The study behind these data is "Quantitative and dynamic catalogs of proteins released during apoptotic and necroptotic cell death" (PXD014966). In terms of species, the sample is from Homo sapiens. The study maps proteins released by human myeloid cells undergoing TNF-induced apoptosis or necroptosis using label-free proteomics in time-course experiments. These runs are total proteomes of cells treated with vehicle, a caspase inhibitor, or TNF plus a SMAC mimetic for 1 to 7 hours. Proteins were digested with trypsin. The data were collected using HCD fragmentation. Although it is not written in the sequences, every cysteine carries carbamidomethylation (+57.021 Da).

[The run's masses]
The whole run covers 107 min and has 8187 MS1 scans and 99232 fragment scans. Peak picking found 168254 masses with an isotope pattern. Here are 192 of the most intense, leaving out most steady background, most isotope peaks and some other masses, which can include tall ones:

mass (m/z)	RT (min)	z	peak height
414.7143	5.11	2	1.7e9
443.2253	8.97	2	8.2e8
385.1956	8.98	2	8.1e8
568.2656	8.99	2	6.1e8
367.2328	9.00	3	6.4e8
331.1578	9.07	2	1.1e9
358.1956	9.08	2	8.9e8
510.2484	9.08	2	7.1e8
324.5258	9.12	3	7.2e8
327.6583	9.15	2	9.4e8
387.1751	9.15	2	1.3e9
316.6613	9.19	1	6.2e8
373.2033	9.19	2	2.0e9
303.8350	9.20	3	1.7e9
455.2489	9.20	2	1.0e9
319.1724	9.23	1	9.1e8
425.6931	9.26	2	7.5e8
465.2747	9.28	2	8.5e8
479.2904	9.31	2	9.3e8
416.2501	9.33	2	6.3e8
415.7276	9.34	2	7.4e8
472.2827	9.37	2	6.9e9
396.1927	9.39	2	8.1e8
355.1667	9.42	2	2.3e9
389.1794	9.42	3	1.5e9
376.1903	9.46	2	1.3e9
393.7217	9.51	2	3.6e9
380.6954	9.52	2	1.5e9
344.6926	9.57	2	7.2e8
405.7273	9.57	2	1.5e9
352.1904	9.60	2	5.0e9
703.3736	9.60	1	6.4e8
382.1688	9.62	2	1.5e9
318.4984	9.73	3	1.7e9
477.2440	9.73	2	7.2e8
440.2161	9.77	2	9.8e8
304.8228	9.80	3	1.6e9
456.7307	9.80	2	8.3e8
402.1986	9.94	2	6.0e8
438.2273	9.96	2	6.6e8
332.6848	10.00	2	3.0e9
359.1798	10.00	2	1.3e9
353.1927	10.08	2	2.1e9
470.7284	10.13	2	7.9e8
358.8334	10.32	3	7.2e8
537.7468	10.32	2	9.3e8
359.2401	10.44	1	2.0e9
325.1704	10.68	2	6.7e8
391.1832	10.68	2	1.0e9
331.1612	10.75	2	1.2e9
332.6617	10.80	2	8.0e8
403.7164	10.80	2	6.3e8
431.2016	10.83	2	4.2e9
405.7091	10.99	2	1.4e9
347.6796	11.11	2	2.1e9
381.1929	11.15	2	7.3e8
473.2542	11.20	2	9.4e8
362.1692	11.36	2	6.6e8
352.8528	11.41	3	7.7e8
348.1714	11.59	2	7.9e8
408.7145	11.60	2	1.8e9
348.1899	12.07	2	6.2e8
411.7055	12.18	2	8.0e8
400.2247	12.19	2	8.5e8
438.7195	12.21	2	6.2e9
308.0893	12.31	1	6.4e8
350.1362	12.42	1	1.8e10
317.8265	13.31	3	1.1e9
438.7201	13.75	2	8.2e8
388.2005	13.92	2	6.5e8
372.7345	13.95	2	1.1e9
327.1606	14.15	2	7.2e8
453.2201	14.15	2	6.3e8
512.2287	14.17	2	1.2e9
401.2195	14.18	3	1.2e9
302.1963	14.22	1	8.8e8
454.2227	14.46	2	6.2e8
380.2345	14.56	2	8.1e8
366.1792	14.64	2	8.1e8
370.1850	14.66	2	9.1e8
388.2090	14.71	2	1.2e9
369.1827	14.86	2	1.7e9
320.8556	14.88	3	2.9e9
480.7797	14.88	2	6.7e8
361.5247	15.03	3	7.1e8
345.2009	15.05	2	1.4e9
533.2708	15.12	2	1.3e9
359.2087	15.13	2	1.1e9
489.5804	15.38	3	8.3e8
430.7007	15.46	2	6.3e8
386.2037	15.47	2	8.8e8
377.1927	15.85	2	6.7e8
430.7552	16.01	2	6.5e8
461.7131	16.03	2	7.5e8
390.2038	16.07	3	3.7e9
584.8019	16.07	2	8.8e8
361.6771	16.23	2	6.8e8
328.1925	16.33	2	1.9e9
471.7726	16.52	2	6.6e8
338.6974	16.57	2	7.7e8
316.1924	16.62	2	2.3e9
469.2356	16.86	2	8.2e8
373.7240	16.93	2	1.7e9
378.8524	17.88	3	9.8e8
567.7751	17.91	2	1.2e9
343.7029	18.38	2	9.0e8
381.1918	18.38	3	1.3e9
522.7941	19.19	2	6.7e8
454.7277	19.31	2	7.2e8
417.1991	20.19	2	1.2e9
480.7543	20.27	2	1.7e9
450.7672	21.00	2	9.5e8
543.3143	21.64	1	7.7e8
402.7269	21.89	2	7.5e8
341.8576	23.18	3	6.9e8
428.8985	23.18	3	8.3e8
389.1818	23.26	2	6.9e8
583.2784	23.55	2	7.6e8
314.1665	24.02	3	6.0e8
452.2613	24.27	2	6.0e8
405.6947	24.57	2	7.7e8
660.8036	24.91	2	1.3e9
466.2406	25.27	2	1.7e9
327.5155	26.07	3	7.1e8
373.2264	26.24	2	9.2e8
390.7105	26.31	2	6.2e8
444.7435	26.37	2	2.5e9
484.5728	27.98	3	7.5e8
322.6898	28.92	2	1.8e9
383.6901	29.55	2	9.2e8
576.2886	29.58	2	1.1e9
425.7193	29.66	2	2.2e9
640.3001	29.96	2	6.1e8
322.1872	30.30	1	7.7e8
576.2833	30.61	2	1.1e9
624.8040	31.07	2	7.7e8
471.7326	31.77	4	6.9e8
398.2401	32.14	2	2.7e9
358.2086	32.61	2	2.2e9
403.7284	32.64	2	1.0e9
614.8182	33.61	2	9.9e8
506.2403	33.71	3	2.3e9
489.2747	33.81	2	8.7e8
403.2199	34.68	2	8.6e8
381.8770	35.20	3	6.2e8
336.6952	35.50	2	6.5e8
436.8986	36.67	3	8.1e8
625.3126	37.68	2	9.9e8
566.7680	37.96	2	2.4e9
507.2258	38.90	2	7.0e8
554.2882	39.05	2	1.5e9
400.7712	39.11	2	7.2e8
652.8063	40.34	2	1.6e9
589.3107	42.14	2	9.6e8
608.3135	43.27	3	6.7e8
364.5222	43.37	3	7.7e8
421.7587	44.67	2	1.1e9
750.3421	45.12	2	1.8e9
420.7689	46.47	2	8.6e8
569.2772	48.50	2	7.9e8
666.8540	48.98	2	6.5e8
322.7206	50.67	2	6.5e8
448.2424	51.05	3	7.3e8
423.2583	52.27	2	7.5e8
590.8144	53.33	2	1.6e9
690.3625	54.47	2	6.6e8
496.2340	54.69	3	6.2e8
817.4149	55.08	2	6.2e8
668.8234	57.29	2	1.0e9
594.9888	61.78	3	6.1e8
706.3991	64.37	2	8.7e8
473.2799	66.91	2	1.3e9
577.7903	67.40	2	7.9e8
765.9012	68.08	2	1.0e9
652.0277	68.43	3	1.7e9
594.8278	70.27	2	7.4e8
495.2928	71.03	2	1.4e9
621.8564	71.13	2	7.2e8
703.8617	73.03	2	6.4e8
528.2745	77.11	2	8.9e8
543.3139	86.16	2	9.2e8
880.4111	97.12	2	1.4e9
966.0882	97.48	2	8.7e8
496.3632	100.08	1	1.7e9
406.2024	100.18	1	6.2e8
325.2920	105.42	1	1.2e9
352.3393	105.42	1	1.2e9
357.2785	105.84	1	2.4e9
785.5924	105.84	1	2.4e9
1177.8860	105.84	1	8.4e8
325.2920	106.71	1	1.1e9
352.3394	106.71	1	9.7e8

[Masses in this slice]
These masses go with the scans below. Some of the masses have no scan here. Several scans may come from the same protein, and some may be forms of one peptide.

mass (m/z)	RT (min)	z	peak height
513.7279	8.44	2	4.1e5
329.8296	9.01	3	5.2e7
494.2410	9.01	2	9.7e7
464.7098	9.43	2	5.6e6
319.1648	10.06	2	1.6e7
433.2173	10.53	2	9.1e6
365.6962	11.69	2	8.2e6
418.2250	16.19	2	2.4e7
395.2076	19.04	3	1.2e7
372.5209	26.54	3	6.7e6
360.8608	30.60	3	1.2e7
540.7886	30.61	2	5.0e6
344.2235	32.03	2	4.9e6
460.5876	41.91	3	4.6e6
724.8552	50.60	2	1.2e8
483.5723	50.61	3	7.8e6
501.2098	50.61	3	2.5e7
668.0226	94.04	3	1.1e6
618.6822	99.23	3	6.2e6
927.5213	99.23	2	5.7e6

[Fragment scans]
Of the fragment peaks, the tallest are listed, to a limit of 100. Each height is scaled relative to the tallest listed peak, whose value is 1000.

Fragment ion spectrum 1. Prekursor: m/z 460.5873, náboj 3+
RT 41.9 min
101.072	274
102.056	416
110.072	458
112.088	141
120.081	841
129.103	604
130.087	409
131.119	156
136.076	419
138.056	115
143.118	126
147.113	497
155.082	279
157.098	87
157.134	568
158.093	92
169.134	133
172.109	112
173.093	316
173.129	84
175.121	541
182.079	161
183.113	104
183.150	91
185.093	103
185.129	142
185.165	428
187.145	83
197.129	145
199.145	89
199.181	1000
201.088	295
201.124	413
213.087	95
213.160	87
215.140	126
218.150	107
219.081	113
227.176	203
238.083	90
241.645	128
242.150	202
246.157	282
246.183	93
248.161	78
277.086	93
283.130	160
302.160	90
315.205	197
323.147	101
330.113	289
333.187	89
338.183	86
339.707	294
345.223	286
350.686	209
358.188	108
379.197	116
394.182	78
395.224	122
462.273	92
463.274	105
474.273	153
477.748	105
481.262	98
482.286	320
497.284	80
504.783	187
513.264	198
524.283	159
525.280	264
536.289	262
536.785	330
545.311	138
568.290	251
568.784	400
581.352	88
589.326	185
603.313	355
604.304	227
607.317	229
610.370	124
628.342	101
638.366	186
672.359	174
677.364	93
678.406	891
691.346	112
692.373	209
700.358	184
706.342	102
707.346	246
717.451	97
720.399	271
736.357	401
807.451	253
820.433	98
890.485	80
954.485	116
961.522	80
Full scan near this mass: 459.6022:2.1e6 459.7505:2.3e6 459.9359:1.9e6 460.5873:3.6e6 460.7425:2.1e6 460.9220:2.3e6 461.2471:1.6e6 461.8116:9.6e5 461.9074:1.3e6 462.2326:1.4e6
Candidate peptides:
#1 LLQAM[Oxidation]EPVHVAR (prob. 99%)
Assigned peaks:
101.072  immonium Q
102.056  immonium E
110.072  immonium H
112.088  immonium R-17
158.093  y1-17
175.121  y1
199.181  a2
227.176  b2
241.645  y4^2
246.157  y2
339.707  y6^2
345.223  y3
395.224  y7-18^2
477.748  y8^2
481.262  y9-64^2
482.286  y4
513.264  y9^2
568.290  y10-18^2
568.784  y10-17^2
581.352  y5
678.406  y6
807.451  y7
890.485  y8-64
954.485  y8
961.522  y9-64

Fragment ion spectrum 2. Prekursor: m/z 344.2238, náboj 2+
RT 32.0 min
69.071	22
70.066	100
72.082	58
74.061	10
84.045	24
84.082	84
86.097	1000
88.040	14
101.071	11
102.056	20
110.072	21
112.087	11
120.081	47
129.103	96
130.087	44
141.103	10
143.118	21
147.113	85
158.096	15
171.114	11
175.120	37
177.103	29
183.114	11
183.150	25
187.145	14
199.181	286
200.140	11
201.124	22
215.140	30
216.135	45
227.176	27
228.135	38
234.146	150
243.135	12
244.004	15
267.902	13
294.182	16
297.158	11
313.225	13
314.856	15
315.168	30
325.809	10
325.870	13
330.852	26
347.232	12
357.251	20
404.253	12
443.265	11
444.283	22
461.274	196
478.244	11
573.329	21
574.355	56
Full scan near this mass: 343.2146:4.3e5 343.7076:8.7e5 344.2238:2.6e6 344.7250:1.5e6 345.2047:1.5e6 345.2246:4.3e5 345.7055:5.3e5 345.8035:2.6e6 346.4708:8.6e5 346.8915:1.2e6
Candidate peptides:
#1 LIGGISK (prob. 98%)
Assigned peaks:
84.082  immonium K-17
86.097  immonium L/I
129.103  y1-18
130.087  y1-17
143.118  int(IG-28)
147.113  y1
171.114  int(IG)
183.114  int(IS-18)
199.181  a2
201.124  int(IS)
216.135  y2-18
227.176  b2
228.135  int(IGG)
234.146  y2
315.168  int(GGIS)
347.232  y3
404.253  y4
443.265  y5-18
461.274  y5
574.355  y6

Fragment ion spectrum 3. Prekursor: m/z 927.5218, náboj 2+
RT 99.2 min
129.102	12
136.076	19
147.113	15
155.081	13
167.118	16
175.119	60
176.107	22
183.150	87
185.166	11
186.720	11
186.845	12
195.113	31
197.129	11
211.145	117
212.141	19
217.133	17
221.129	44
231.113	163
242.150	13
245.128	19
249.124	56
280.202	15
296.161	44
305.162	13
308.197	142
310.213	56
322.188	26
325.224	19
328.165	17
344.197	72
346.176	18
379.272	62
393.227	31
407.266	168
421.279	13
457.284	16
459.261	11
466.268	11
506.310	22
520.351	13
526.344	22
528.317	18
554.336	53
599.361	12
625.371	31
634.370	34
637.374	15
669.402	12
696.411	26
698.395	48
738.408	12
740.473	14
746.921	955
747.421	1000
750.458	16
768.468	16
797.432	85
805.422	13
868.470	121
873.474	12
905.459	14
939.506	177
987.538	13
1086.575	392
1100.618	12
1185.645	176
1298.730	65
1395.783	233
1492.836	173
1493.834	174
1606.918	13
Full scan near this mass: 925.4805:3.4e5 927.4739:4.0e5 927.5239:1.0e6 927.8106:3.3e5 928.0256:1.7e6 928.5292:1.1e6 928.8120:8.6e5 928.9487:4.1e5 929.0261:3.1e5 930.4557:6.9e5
Candidate peptides:
#1 FTLPPLVFAAYQLAFR (prob. 99%)
Assigned peaks:
136.076  immonium Y
167.118  int(PP-28)
175.119  y1
183.150  int(LP-28)
195.113  int(PP)
211.145  int(LP)
221.129  a2
231.113  b2-18
242.150  int(QL)
249.124  b2
305.162  y2-17
308.197  int(LPP)
310.213  int(PLV)
322.188  y2
344.197  b3-18
393.227  y3
407.266  int(PPLV)
421.279  int(LPPL)
457.284  int(PLVF)
459.261  b4
506.310  y4
528.317  int(PLVFA)
554.336  int(PPLVF)
599.361  int(PLVFAA)
625.371  int(PPLVFA)
634.370  y5
669.402  b6
698.395  y12^2
738.408  y13-17^2
740.473  a7
746.921  y13^2
747.421  y13^2 isotope
750.458  b7-18
768.468  b7
797.432  y6
868.470  y7
939.506  y8
1086.575  y9
1185.645  y10
1298.730  y11
1395.783  y12
1492.836  y13
1493.834  y13 isotope

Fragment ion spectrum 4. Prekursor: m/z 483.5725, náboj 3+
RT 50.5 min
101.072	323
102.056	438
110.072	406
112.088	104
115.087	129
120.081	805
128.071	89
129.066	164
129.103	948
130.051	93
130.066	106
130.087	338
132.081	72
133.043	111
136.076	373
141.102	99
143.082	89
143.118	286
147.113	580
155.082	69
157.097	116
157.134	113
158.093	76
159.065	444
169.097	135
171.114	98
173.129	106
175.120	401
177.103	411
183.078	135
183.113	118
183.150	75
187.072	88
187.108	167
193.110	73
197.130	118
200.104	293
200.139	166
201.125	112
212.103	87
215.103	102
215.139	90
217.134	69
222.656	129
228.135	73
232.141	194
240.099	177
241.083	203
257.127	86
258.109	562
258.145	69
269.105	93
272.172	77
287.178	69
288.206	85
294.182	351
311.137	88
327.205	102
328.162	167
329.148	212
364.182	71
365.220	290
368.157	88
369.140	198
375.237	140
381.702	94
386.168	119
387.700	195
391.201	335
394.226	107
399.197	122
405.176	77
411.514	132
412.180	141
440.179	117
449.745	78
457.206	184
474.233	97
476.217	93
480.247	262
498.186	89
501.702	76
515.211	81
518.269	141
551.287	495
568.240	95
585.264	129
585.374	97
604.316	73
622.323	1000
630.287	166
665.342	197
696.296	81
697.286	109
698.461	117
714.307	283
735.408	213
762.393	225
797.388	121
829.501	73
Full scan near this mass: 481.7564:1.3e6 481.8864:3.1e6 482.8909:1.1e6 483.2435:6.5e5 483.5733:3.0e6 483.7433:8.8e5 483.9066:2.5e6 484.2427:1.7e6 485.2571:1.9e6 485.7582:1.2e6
Candidate peptides:
#1 AQQEQELAADAFK (prob. 99%)
Assigned peaks:
101.072  immonium Q
102.056  immonium E
120.081  immonium F
129.103  y1-18
130.087  y1-17
147.113  y1
183.078  b2-17
183.113  y3^2
200.104  b2
258.109  int(AAD)
294.182  y2
311.137  b3-17
328.162  b3
329.148  int(AADA)
365.220  y3
368.157  int(QQE-18)
386.168  int(QQE)
405.176  int(ADAF)
440.179  b4-17
457.206  b4
480.247  y4
515.211  int(QEQE)
551.287  y5
568.240  b5-17
585.264  b5
604.316  y6-18
622.323  y6
696.296  b6-18
697.286  b6-17
714.307  b6
735.408  y7

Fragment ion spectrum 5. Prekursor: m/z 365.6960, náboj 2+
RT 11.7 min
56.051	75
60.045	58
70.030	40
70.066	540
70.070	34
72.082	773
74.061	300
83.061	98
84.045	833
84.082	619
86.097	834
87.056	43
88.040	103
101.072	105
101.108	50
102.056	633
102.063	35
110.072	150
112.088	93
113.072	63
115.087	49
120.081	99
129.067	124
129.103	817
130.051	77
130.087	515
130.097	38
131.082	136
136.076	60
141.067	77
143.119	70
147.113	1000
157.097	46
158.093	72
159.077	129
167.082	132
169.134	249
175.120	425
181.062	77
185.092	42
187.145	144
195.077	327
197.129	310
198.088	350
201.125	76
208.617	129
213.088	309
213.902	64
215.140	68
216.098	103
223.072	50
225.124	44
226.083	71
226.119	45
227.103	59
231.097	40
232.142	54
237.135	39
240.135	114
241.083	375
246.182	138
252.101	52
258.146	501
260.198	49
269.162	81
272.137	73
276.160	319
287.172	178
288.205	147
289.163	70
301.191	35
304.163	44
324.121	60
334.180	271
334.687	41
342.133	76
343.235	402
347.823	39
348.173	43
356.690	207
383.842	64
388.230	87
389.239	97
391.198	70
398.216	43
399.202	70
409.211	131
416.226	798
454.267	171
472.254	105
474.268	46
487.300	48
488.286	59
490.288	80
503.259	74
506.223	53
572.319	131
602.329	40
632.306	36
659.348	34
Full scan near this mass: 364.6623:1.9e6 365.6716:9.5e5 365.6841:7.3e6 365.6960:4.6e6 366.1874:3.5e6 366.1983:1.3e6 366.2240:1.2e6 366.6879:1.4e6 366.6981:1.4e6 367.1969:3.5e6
Candidate peptides:
#1 ASGVPSGR (prob. 99%)
Assigned peaks:
60.045  immonium S
70.066  immonium P
72.082  immonium V
112.088  immonium R-17
131.082  a2
141.067  b2-18
158.093  y1-17
159.077  b2
175.120  y1
198.088  b3-18
208.617  y4^2
216.098  b3
232.142  y2
356.690  parent-18^2
398.216  y4-18
399.202  y4-17
416.226  y4
572.319  y6
659.348  y7

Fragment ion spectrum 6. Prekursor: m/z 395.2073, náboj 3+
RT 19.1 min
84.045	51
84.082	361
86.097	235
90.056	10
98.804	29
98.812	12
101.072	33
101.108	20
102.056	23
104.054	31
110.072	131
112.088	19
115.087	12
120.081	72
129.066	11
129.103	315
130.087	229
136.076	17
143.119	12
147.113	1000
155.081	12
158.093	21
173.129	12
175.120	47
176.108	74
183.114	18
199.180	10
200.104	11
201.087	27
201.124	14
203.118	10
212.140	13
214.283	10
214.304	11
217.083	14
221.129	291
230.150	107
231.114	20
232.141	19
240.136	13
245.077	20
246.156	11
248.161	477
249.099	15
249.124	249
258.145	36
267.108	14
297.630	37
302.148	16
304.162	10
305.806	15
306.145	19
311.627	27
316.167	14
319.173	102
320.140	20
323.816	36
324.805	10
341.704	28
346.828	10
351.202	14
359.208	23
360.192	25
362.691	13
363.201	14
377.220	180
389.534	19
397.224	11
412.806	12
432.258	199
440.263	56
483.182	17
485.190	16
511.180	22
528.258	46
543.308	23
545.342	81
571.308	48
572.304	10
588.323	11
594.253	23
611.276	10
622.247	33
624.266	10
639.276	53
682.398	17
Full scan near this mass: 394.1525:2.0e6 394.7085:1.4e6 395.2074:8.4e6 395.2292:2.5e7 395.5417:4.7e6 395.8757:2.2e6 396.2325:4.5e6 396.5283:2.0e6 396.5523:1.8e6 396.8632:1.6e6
Candidate peptides: unassigned

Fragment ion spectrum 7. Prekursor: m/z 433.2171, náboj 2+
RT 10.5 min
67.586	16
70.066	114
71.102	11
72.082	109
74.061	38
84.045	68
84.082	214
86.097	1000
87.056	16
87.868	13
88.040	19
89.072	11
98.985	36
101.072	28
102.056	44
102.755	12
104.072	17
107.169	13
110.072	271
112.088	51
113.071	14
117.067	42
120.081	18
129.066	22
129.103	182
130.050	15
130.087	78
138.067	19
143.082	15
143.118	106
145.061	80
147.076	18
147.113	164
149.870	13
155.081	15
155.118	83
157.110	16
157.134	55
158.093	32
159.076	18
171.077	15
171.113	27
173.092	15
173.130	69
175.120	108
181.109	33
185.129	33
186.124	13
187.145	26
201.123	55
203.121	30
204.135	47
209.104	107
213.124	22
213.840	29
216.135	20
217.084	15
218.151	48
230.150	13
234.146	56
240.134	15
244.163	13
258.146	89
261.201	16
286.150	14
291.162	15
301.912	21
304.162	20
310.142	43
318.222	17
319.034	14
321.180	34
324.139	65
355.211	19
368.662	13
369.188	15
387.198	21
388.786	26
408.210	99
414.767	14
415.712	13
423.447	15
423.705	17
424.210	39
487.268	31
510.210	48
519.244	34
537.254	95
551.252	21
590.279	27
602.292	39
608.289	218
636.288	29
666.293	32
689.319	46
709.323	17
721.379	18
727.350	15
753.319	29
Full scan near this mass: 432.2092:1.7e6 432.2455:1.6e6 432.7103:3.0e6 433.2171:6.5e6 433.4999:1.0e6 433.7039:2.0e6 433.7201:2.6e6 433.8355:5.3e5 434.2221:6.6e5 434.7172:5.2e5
Candidate peptides:
#1 SGLAESSSK (prob. 99%)
Assigned peaks:
84.045  immonium E-18
84.082  immonium K-17
86.097  immonium L/I
102.056  immonium E
117.067  a2
129.103  y1-18
130.087  y1-17
143.118  int(GL-28)
145.061  b2
147.113  y1
157.134  int(LA-28)
171.113  int(GL)
185.129  int(LA)
216.135  y2-18
217.084  int(ES)
230.150  a3
234.146  y2
240.134  b3-18
258.146  b3
321.180  y3
408.210  y4
424.210  parent-18^2
519.244  y5-18
537.254  y5
590.279  y6-18
608.289  y6
721.379  y7

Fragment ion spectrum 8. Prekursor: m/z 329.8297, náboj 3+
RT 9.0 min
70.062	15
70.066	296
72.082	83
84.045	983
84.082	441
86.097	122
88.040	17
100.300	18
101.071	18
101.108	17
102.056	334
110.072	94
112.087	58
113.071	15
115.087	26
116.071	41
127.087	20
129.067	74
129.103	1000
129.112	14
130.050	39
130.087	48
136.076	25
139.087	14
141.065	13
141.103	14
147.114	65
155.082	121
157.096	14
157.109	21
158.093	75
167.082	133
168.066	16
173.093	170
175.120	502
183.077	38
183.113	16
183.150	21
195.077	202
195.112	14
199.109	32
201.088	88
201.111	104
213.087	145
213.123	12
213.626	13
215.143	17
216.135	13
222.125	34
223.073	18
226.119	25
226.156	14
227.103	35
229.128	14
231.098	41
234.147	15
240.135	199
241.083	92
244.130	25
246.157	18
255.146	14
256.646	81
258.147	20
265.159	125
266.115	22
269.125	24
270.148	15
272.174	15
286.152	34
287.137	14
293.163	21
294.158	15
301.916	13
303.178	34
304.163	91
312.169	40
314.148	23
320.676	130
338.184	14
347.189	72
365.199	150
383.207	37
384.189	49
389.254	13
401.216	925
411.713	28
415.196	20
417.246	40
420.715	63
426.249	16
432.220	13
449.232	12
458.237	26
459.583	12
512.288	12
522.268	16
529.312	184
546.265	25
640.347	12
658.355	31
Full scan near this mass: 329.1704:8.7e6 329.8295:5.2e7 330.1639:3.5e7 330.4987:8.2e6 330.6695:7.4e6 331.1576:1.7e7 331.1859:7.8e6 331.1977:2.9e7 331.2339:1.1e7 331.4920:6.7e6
Candidate peptides:
#1 EEAEKPER (prob. 99%)
Assigned peaks:
70.066  immonium P
84.045  immonium E-18
84.082  immonium K-17
101.108  immonium K
102.056  a1
112.087  immonium R-17
157.109  y1-18
158.093  y1-17
175.120  y1
201.111  y3^2
231.098  a2
241.083  b2-18
256.646  y4-17^2
265.159  y4^2
286.152  y2-18
287.137  y2-17
304.163  y2
320.676  y5-18^2
365.199  y6^2
383.207  y3-18
384.189  y3-17
401.216  y3
420.715  y7-18^2
512.288  y4-17
529.312  y4
640.347  y5-18
658.355  y5

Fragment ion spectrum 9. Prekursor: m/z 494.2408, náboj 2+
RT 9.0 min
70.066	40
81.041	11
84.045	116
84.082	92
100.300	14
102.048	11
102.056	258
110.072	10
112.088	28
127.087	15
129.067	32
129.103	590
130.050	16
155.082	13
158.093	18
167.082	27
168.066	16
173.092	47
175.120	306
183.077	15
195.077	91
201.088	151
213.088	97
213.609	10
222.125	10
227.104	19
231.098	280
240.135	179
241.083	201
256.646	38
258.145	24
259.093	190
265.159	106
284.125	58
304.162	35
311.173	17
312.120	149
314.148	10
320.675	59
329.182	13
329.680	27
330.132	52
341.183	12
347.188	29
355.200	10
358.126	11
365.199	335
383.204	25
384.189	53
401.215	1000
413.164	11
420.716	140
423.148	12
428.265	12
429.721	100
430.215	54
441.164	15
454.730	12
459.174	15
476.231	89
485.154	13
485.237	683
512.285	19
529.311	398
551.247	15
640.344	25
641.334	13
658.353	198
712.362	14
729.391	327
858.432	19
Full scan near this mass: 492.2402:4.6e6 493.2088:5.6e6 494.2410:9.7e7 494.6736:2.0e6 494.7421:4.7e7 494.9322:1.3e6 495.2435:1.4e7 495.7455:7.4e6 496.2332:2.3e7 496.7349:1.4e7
The same neutral mass as scan 8, at another charge and at about the same time. Shared peaks include that scan's y1, y2, y3, y4, y4^2, y5 and y6^2.
Candidate peptides:
#1 EEAEKPER (prob. 99%)
Assigned peaks:
70.066  immonium P
84.045  immonium E-18
84.082  immonium K-17
102.056  a1
112.088  immonium R-17
158.093  y1-17
173.092  int(EA-28)
175.120  y1
183.077  int(EA-18)
201.088  int(EA)
227.104  int(PE)
231.098  a2
240.135  int(EK-18)
241.083  b2-18
256.646  y4-17^2
258.145  int(EK)
259.093  b2
265.159  y4^2
304.162  y2
311.173  int(AEK-18)
312.120  b3-18
320.675  y5-18^2
329.182  int(AEK)
329.680  y5^2
330.132  b3
355.200  int(EKP)
365.199  y6^2
383.204  y3-18
384.189  y3-17
401.215  y3
420.716  y7-18^2
429.721  y7^2
441.164  b4-18
459.174  b4
485.237  parent-18^2
512.285  y4-17
529.311  y4
640.344  y5-18
658.353  y5
712.362  y6-17
729.391  y6
858.432  y7

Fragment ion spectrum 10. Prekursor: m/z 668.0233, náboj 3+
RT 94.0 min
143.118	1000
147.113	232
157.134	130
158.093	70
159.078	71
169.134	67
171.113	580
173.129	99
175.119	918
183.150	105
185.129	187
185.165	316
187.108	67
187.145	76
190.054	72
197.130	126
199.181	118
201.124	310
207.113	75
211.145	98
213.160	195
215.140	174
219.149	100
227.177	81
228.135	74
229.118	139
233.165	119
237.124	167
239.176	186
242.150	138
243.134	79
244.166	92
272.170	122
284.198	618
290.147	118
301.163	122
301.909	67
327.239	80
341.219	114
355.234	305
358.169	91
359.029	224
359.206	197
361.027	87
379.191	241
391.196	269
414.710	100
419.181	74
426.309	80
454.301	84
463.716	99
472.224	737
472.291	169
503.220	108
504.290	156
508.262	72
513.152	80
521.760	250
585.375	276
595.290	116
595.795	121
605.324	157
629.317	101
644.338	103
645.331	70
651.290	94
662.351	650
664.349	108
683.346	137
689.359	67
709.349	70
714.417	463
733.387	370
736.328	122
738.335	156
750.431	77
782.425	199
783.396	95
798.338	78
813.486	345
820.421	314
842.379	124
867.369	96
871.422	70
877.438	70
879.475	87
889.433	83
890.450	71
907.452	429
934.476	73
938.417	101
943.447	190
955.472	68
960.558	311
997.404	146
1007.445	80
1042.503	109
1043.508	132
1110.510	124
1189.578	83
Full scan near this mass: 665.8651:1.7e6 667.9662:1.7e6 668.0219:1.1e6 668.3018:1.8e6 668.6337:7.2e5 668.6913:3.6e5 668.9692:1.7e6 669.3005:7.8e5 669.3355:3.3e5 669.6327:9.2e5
Candidate peptides:
#1 HSHGPLQADVFVELLSPR (prob. 99%)
Assigned peaks:
158.093  y1-17
175.119  y1
228.135  y4-17^2
272.170  y2
359.206  y3
379.191  b7^2
414.710  b8^2
419.181  b4
463.716  b9-17^2
472.224  b9^2
472.291  y4
521.760  b10^2
585.375  y5
595.290  b11^2
595.795  b11^2 isotope
629.317  b6
662.351  parent-17^3
709.349  b13^2
714.417  y6
813.486  y7
943.447  b9
960.558  y8
1042.503  b10
1043.508  b10 isotope
1189.578  b11

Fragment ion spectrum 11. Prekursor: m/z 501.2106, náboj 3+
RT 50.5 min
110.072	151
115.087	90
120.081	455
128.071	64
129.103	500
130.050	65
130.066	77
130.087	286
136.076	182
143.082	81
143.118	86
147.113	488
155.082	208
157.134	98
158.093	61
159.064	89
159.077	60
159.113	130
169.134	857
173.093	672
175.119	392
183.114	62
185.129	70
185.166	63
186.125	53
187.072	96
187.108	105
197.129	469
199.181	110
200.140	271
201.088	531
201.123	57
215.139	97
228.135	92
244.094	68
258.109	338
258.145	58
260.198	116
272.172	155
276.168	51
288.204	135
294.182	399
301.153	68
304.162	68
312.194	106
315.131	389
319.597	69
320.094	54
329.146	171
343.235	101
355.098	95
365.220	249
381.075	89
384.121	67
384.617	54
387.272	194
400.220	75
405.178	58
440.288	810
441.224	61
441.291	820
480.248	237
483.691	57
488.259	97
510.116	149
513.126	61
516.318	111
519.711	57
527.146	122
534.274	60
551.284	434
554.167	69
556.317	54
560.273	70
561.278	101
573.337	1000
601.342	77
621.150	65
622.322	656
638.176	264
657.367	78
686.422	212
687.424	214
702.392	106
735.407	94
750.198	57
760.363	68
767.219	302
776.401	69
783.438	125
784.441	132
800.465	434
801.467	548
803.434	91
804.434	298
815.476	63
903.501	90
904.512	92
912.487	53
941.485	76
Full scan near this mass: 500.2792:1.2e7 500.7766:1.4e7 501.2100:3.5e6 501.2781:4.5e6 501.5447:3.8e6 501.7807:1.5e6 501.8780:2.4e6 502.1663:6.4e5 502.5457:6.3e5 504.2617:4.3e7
Candidate peptides: unknown

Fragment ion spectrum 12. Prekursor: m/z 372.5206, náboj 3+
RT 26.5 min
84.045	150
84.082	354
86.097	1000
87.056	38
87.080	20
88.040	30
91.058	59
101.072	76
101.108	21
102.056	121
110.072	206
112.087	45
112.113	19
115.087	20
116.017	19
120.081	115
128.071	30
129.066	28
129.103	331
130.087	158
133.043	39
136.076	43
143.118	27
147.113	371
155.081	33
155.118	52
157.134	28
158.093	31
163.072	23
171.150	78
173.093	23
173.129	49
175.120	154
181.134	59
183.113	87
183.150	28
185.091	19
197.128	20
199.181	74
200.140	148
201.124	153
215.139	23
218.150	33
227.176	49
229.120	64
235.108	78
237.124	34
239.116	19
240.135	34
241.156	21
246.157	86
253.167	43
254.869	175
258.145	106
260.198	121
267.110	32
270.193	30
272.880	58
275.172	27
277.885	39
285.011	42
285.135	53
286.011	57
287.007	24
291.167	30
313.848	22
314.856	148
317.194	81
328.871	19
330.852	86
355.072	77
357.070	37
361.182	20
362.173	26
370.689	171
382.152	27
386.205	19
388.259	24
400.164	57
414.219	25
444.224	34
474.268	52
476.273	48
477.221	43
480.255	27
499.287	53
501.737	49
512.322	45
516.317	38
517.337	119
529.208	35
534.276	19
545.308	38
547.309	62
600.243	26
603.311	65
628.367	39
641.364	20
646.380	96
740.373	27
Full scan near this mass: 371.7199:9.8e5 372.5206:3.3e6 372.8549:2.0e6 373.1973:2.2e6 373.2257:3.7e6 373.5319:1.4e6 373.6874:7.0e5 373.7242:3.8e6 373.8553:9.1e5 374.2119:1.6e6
Candidate peptides:
#1 LDFHEAQQK (prob. 99%)
Assigned peaks:
84.045  immonium E-18
84.082  immonium K-17
86.097  immonium L/I
88.040  immonium D
101.072  immonium Q
101.108  immonium K
102.056  immonium E
110.072  immonium H
120.081  immonium F
129.103  y1-18
130.087  y1-17
147.113  y1
201.124  a2
229.120  b2
258.145  y2-17
275.172  y2
362.173  y6-17^2
370.689  y6^2
386.205  y3-17
400.164  int(DFH)
444.224  y7^2
474.268  y4
501.737  y8^2
529.208  int(DFHE)
603.311  y5
740.373  y6

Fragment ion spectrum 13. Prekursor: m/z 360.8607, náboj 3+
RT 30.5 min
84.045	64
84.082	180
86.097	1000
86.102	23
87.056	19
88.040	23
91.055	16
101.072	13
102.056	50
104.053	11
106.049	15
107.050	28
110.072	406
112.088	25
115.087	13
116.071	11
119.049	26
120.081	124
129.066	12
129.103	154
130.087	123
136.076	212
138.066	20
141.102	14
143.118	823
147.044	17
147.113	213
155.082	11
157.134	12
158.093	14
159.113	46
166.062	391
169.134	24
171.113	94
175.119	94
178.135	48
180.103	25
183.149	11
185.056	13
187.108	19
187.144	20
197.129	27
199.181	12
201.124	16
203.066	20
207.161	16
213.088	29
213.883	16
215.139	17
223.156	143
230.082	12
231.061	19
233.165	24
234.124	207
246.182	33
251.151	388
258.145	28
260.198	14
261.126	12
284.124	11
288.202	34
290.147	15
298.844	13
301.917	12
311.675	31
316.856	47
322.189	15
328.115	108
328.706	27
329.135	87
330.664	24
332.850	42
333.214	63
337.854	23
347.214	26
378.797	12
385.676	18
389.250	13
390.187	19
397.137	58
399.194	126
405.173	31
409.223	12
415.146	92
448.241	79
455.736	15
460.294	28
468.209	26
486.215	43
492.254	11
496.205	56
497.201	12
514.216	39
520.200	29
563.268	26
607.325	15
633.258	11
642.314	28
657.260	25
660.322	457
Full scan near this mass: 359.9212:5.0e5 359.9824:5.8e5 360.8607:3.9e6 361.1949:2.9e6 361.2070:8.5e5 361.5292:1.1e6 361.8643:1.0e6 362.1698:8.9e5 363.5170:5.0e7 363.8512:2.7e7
Candidate peptides:
#1 GLIHPDDSVK (prob. 99%)
Assigned peaks:
84.082  immonium K-17
86.097  immonium L/I
88.040  immonium D
110.072  immonium H
129.103  y1-18
130.087  y1-17
143.118  a2
147.113  y1
159.113  int(SV-28)
171.113  b2
185.056  int(DS-18)
187.108  int(SV)
203.066  int(DS)
213.088  int(PD)
223.156  int(IH-28)
231.061  int(DD)
246.182  y2
251.151  int(IH)
328.115  int(PDD)
330.664  y6^2
333.214  y3
390.187  y7-18^2
399.194  y7^2
415.146  int(PDDS)
448.241  y4
455.736  y8^2
514.216  int(PDDSV)
563.268  y5
642.314  y6-18
660.322  y6

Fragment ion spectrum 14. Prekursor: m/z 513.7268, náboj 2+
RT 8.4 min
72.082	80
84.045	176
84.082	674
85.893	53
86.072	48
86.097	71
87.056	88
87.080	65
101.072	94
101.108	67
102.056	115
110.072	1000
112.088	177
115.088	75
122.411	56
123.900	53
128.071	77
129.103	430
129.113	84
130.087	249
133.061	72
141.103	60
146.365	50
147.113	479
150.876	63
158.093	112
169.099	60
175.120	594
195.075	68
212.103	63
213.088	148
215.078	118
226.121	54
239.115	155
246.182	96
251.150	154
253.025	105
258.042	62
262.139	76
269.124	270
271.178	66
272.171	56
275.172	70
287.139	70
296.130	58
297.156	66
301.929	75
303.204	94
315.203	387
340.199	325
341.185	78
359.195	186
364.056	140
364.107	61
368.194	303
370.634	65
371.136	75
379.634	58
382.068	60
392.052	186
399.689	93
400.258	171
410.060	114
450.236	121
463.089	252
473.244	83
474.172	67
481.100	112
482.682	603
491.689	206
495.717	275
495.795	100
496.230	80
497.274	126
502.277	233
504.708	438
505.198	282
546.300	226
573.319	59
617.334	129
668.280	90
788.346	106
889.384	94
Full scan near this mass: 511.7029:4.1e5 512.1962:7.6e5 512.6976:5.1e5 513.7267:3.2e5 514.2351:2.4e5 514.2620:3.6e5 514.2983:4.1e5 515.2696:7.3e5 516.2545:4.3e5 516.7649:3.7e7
Candidate peptides:
#1 HTADENPDK (prob. 99%)
Assigned peaks:
84.045  immonium E-18
84.082  immonium K-17
87.056  immonium N
101.108  immonium K
102.056  immonium E
110.072  immonium H
129.103  y1-18
130.087  y1-17
147.113  y1
239.115  b2
262.139  y2
341.185  y3-18
359.195  y3
473.244  y4
788.346  y7
889.384  y8

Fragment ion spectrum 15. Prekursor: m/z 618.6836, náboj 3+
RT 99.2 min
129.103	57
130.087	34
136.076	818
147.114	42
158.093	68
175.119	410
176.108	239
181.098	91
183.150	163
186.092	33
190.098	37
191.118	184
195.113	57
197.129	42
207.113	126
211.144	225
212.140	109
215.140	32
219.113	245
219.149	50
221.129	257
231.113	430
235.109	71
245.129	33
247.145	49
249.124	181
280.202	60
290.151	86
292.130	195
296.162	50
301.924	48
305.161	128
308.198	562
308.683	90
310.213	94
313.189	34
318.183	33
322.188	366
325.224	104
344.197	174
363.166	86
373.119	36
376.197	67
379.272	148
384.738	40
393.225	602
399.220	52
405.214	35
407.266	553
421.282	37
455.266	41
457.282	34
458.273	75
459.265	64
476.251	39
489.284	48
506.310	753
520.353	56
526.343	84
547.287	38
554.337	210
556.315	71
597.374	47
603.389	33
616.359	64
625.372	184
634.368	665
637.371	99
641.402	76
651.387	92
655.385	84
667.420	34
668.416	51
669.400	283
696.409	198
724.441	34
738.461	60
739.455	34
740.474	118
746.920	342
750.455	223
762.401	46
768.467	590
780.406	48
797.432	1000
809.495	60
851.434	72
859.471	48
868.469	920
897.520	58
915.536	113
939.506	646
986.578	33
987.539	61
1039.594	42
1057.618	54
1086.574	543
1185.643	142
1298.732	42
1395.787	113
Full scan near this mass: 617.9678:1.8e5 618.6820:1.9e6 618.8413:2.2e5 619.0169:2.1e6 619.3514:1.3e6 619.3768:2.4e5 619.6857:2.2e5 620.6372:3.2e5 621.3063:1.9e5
Same neutral mass as scan 3, at another charge and at about the same time. The peaks in common include that scan's y6, y7, y8, y9, y10, y11, y12 and y13^2.
Candidate peptides:
#1 FTLPPLVFAAYQLAFR (prob. 99%)
Assigned peaks:
136.076  immonium Y
158.093  y1-17
175.119  y1
183.150  int(LP-28)
191.118  int(FA-28)
195.113  int(PP)
197.129  int(TL-18)
207.113  int(AY-28)
211.144  int(LP)
215.140  int(TL)
219.113  int(FA)
219.149  int(VF-28)
221.129  a2
231.113  b2-18
235.109  int(AY)
247.145  int(VF)
249.124  b2
290.151  int(FAA)
292.130  int(YQ)
305.161  y2-17
308.198  int(LPP)
310.213  int(PLV)
313.189  int(QLA)
318.183  int(VFA)
322.188  y2
344.197  b3-18
363.166  int(AYQ)
376.197  y3-17
393.225  y3
399.220  y6^2
405.214  int(YQL)
407.266  int(PPLV)
421.282  int(LPPL)
457.282  int(PLVF)
459.265  b4
476.251  int(AYQL)
489.284  y4-17
506.310  y4
554.337  int(PPLVF)
556.315  b5
625.372  int(PPLVFA)
634.368  y5
641.402  a6
651.387  b6-18
669.400  b6
740.474  a7
746.920  y13^2
750.455  b7-18
768.467  b7
780.406  y6-17
797.432  y6
868.469  y7
897.520  b8-18
915.536  b8
939.506  y8
986.578  b9
1039.594  b10-18
1057.618  b10
1086.574  y9
1185.643  y10
1298.732  y11
1395.787  y12

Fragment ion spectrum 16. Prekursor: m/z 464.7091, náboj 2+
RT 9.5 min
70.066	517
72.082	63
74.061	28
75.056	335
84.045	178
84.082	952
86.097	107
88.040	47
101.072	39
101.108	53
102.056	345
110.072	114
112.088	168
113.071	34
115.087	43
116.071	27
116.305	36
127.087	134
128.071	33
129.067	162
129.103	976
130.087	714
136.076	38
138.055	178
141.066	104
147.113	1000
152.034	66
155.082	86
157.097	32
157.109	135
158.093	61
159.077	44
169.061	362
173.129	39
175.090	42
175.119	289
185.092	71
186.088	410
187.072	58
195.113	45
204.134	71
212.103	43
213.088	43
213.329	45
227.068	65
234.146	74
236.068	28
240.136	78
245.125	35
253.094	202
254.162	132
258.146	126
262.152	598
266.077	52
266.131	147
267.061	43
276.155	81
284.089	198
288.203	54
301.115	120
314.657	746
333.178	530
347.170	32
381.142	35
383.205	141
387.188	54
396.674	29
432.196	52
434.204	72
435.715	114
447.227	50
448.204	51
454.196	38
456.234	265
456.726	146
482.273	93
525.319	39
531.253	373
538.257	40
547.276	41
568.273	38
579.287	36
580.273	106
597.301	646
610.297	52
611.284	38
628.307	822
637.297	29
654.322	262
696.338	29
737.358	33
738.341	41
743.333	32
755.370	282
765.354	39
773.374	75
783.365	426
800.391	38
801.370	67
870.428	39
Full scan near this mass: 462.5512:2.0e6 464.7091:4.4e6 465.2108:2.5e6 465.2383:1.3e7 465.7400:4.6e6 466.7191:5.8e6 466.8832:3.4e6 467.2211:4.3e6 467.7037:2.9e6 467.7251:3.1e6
Candidate peptides:
#1 GQDPPSGDR (prob. 99%)
Assigned peaks:
70.066  immonium P
84.045  immonium Q-17
88.040  immonium D
101.072  immonium Q
112.088  immonium R-17
157.109  y1-18
158.093  a2
169.061  b2-17
175.119  y1
186.088  b2
266.131  y5^2
284.089  b3-17
301.115  b3
314.657  y6^2
347.170  y3
381.142  b4-17
434.204  y4
454.196  int(PPSGD)
531.253  y5
610.297  y6-18
611.284  y6-17
628.307  y6
743.333  y7

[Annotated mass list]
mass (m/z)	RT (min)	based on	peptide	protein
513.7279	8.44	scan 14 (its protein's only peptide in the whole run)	HTADENPDK	ECT2 (rests on one peptide)
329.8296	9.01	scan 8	EEAEKPER	PRKCSH
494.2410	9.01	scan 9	EEAEKPER	PRKCSH
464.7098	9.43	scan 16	GQDPPSGDR	MFSD10
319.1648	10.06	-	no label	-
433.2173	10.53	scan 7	SGLAESSSK	ZNF638
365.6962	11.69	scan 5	ASGVPSGR	TRMT1
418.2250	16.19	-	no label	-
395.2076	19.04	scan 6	no label	-
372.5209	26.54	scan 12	LDFHEAQQK	ZNF638
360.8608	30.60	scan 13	GLIHPDDSVK	PSMD5
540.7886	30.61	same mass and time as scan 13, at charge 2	GLIHPDDSVK	PSMD5
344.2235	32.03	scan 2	LIGGISK	MFSD10 (or a close relative)
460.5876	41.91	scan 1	LLQAM[Oxidation]EPVHVAR	PSMD5
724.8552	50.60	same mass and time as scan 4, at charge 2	AQQEQELAADAFK	PRKCSH
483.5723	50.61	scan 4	AQQEQELAADAFK	PRKCSH
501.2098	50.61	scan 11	no label	-
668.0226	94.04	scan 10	HSHGPLQADVFVELLSPR	BAZ1A
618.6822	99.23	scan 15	FTLPPLVFAAYQLAFR	VPS35
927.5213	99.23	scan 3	FTLPPLVFAAYQLAFR	VPS35

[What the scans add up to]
- Scans 1 and 13: 2 peptides of 26S proteasome non-ATPase regulatory subunit 5 (PSMD5, Q16401). These scans cover residues 71-82 and 91-100 of its 504 residues.
- Scans 2 and 16: 2 peptides of Major facilitator superfamily domain-containing protein 10 (MFSD10, Q14728). These scans cover residues 148-154 and 260-268 of its 455 residues. 1 of the peptides could also come from a close relative.
- Scans 4, 8 and 9: 2 peptides of Glucosidase 2 subunit beta (PRKCSH, P14314). These scans cover residues 181-188 and 207-219 of its 528 residues.
- Scans 7 and 12: 2 peptides of Zinc finger protein 638 (ZNF638, Q14966). These scans cover residues 87-95 and 1447-1455 of its 1978 residues.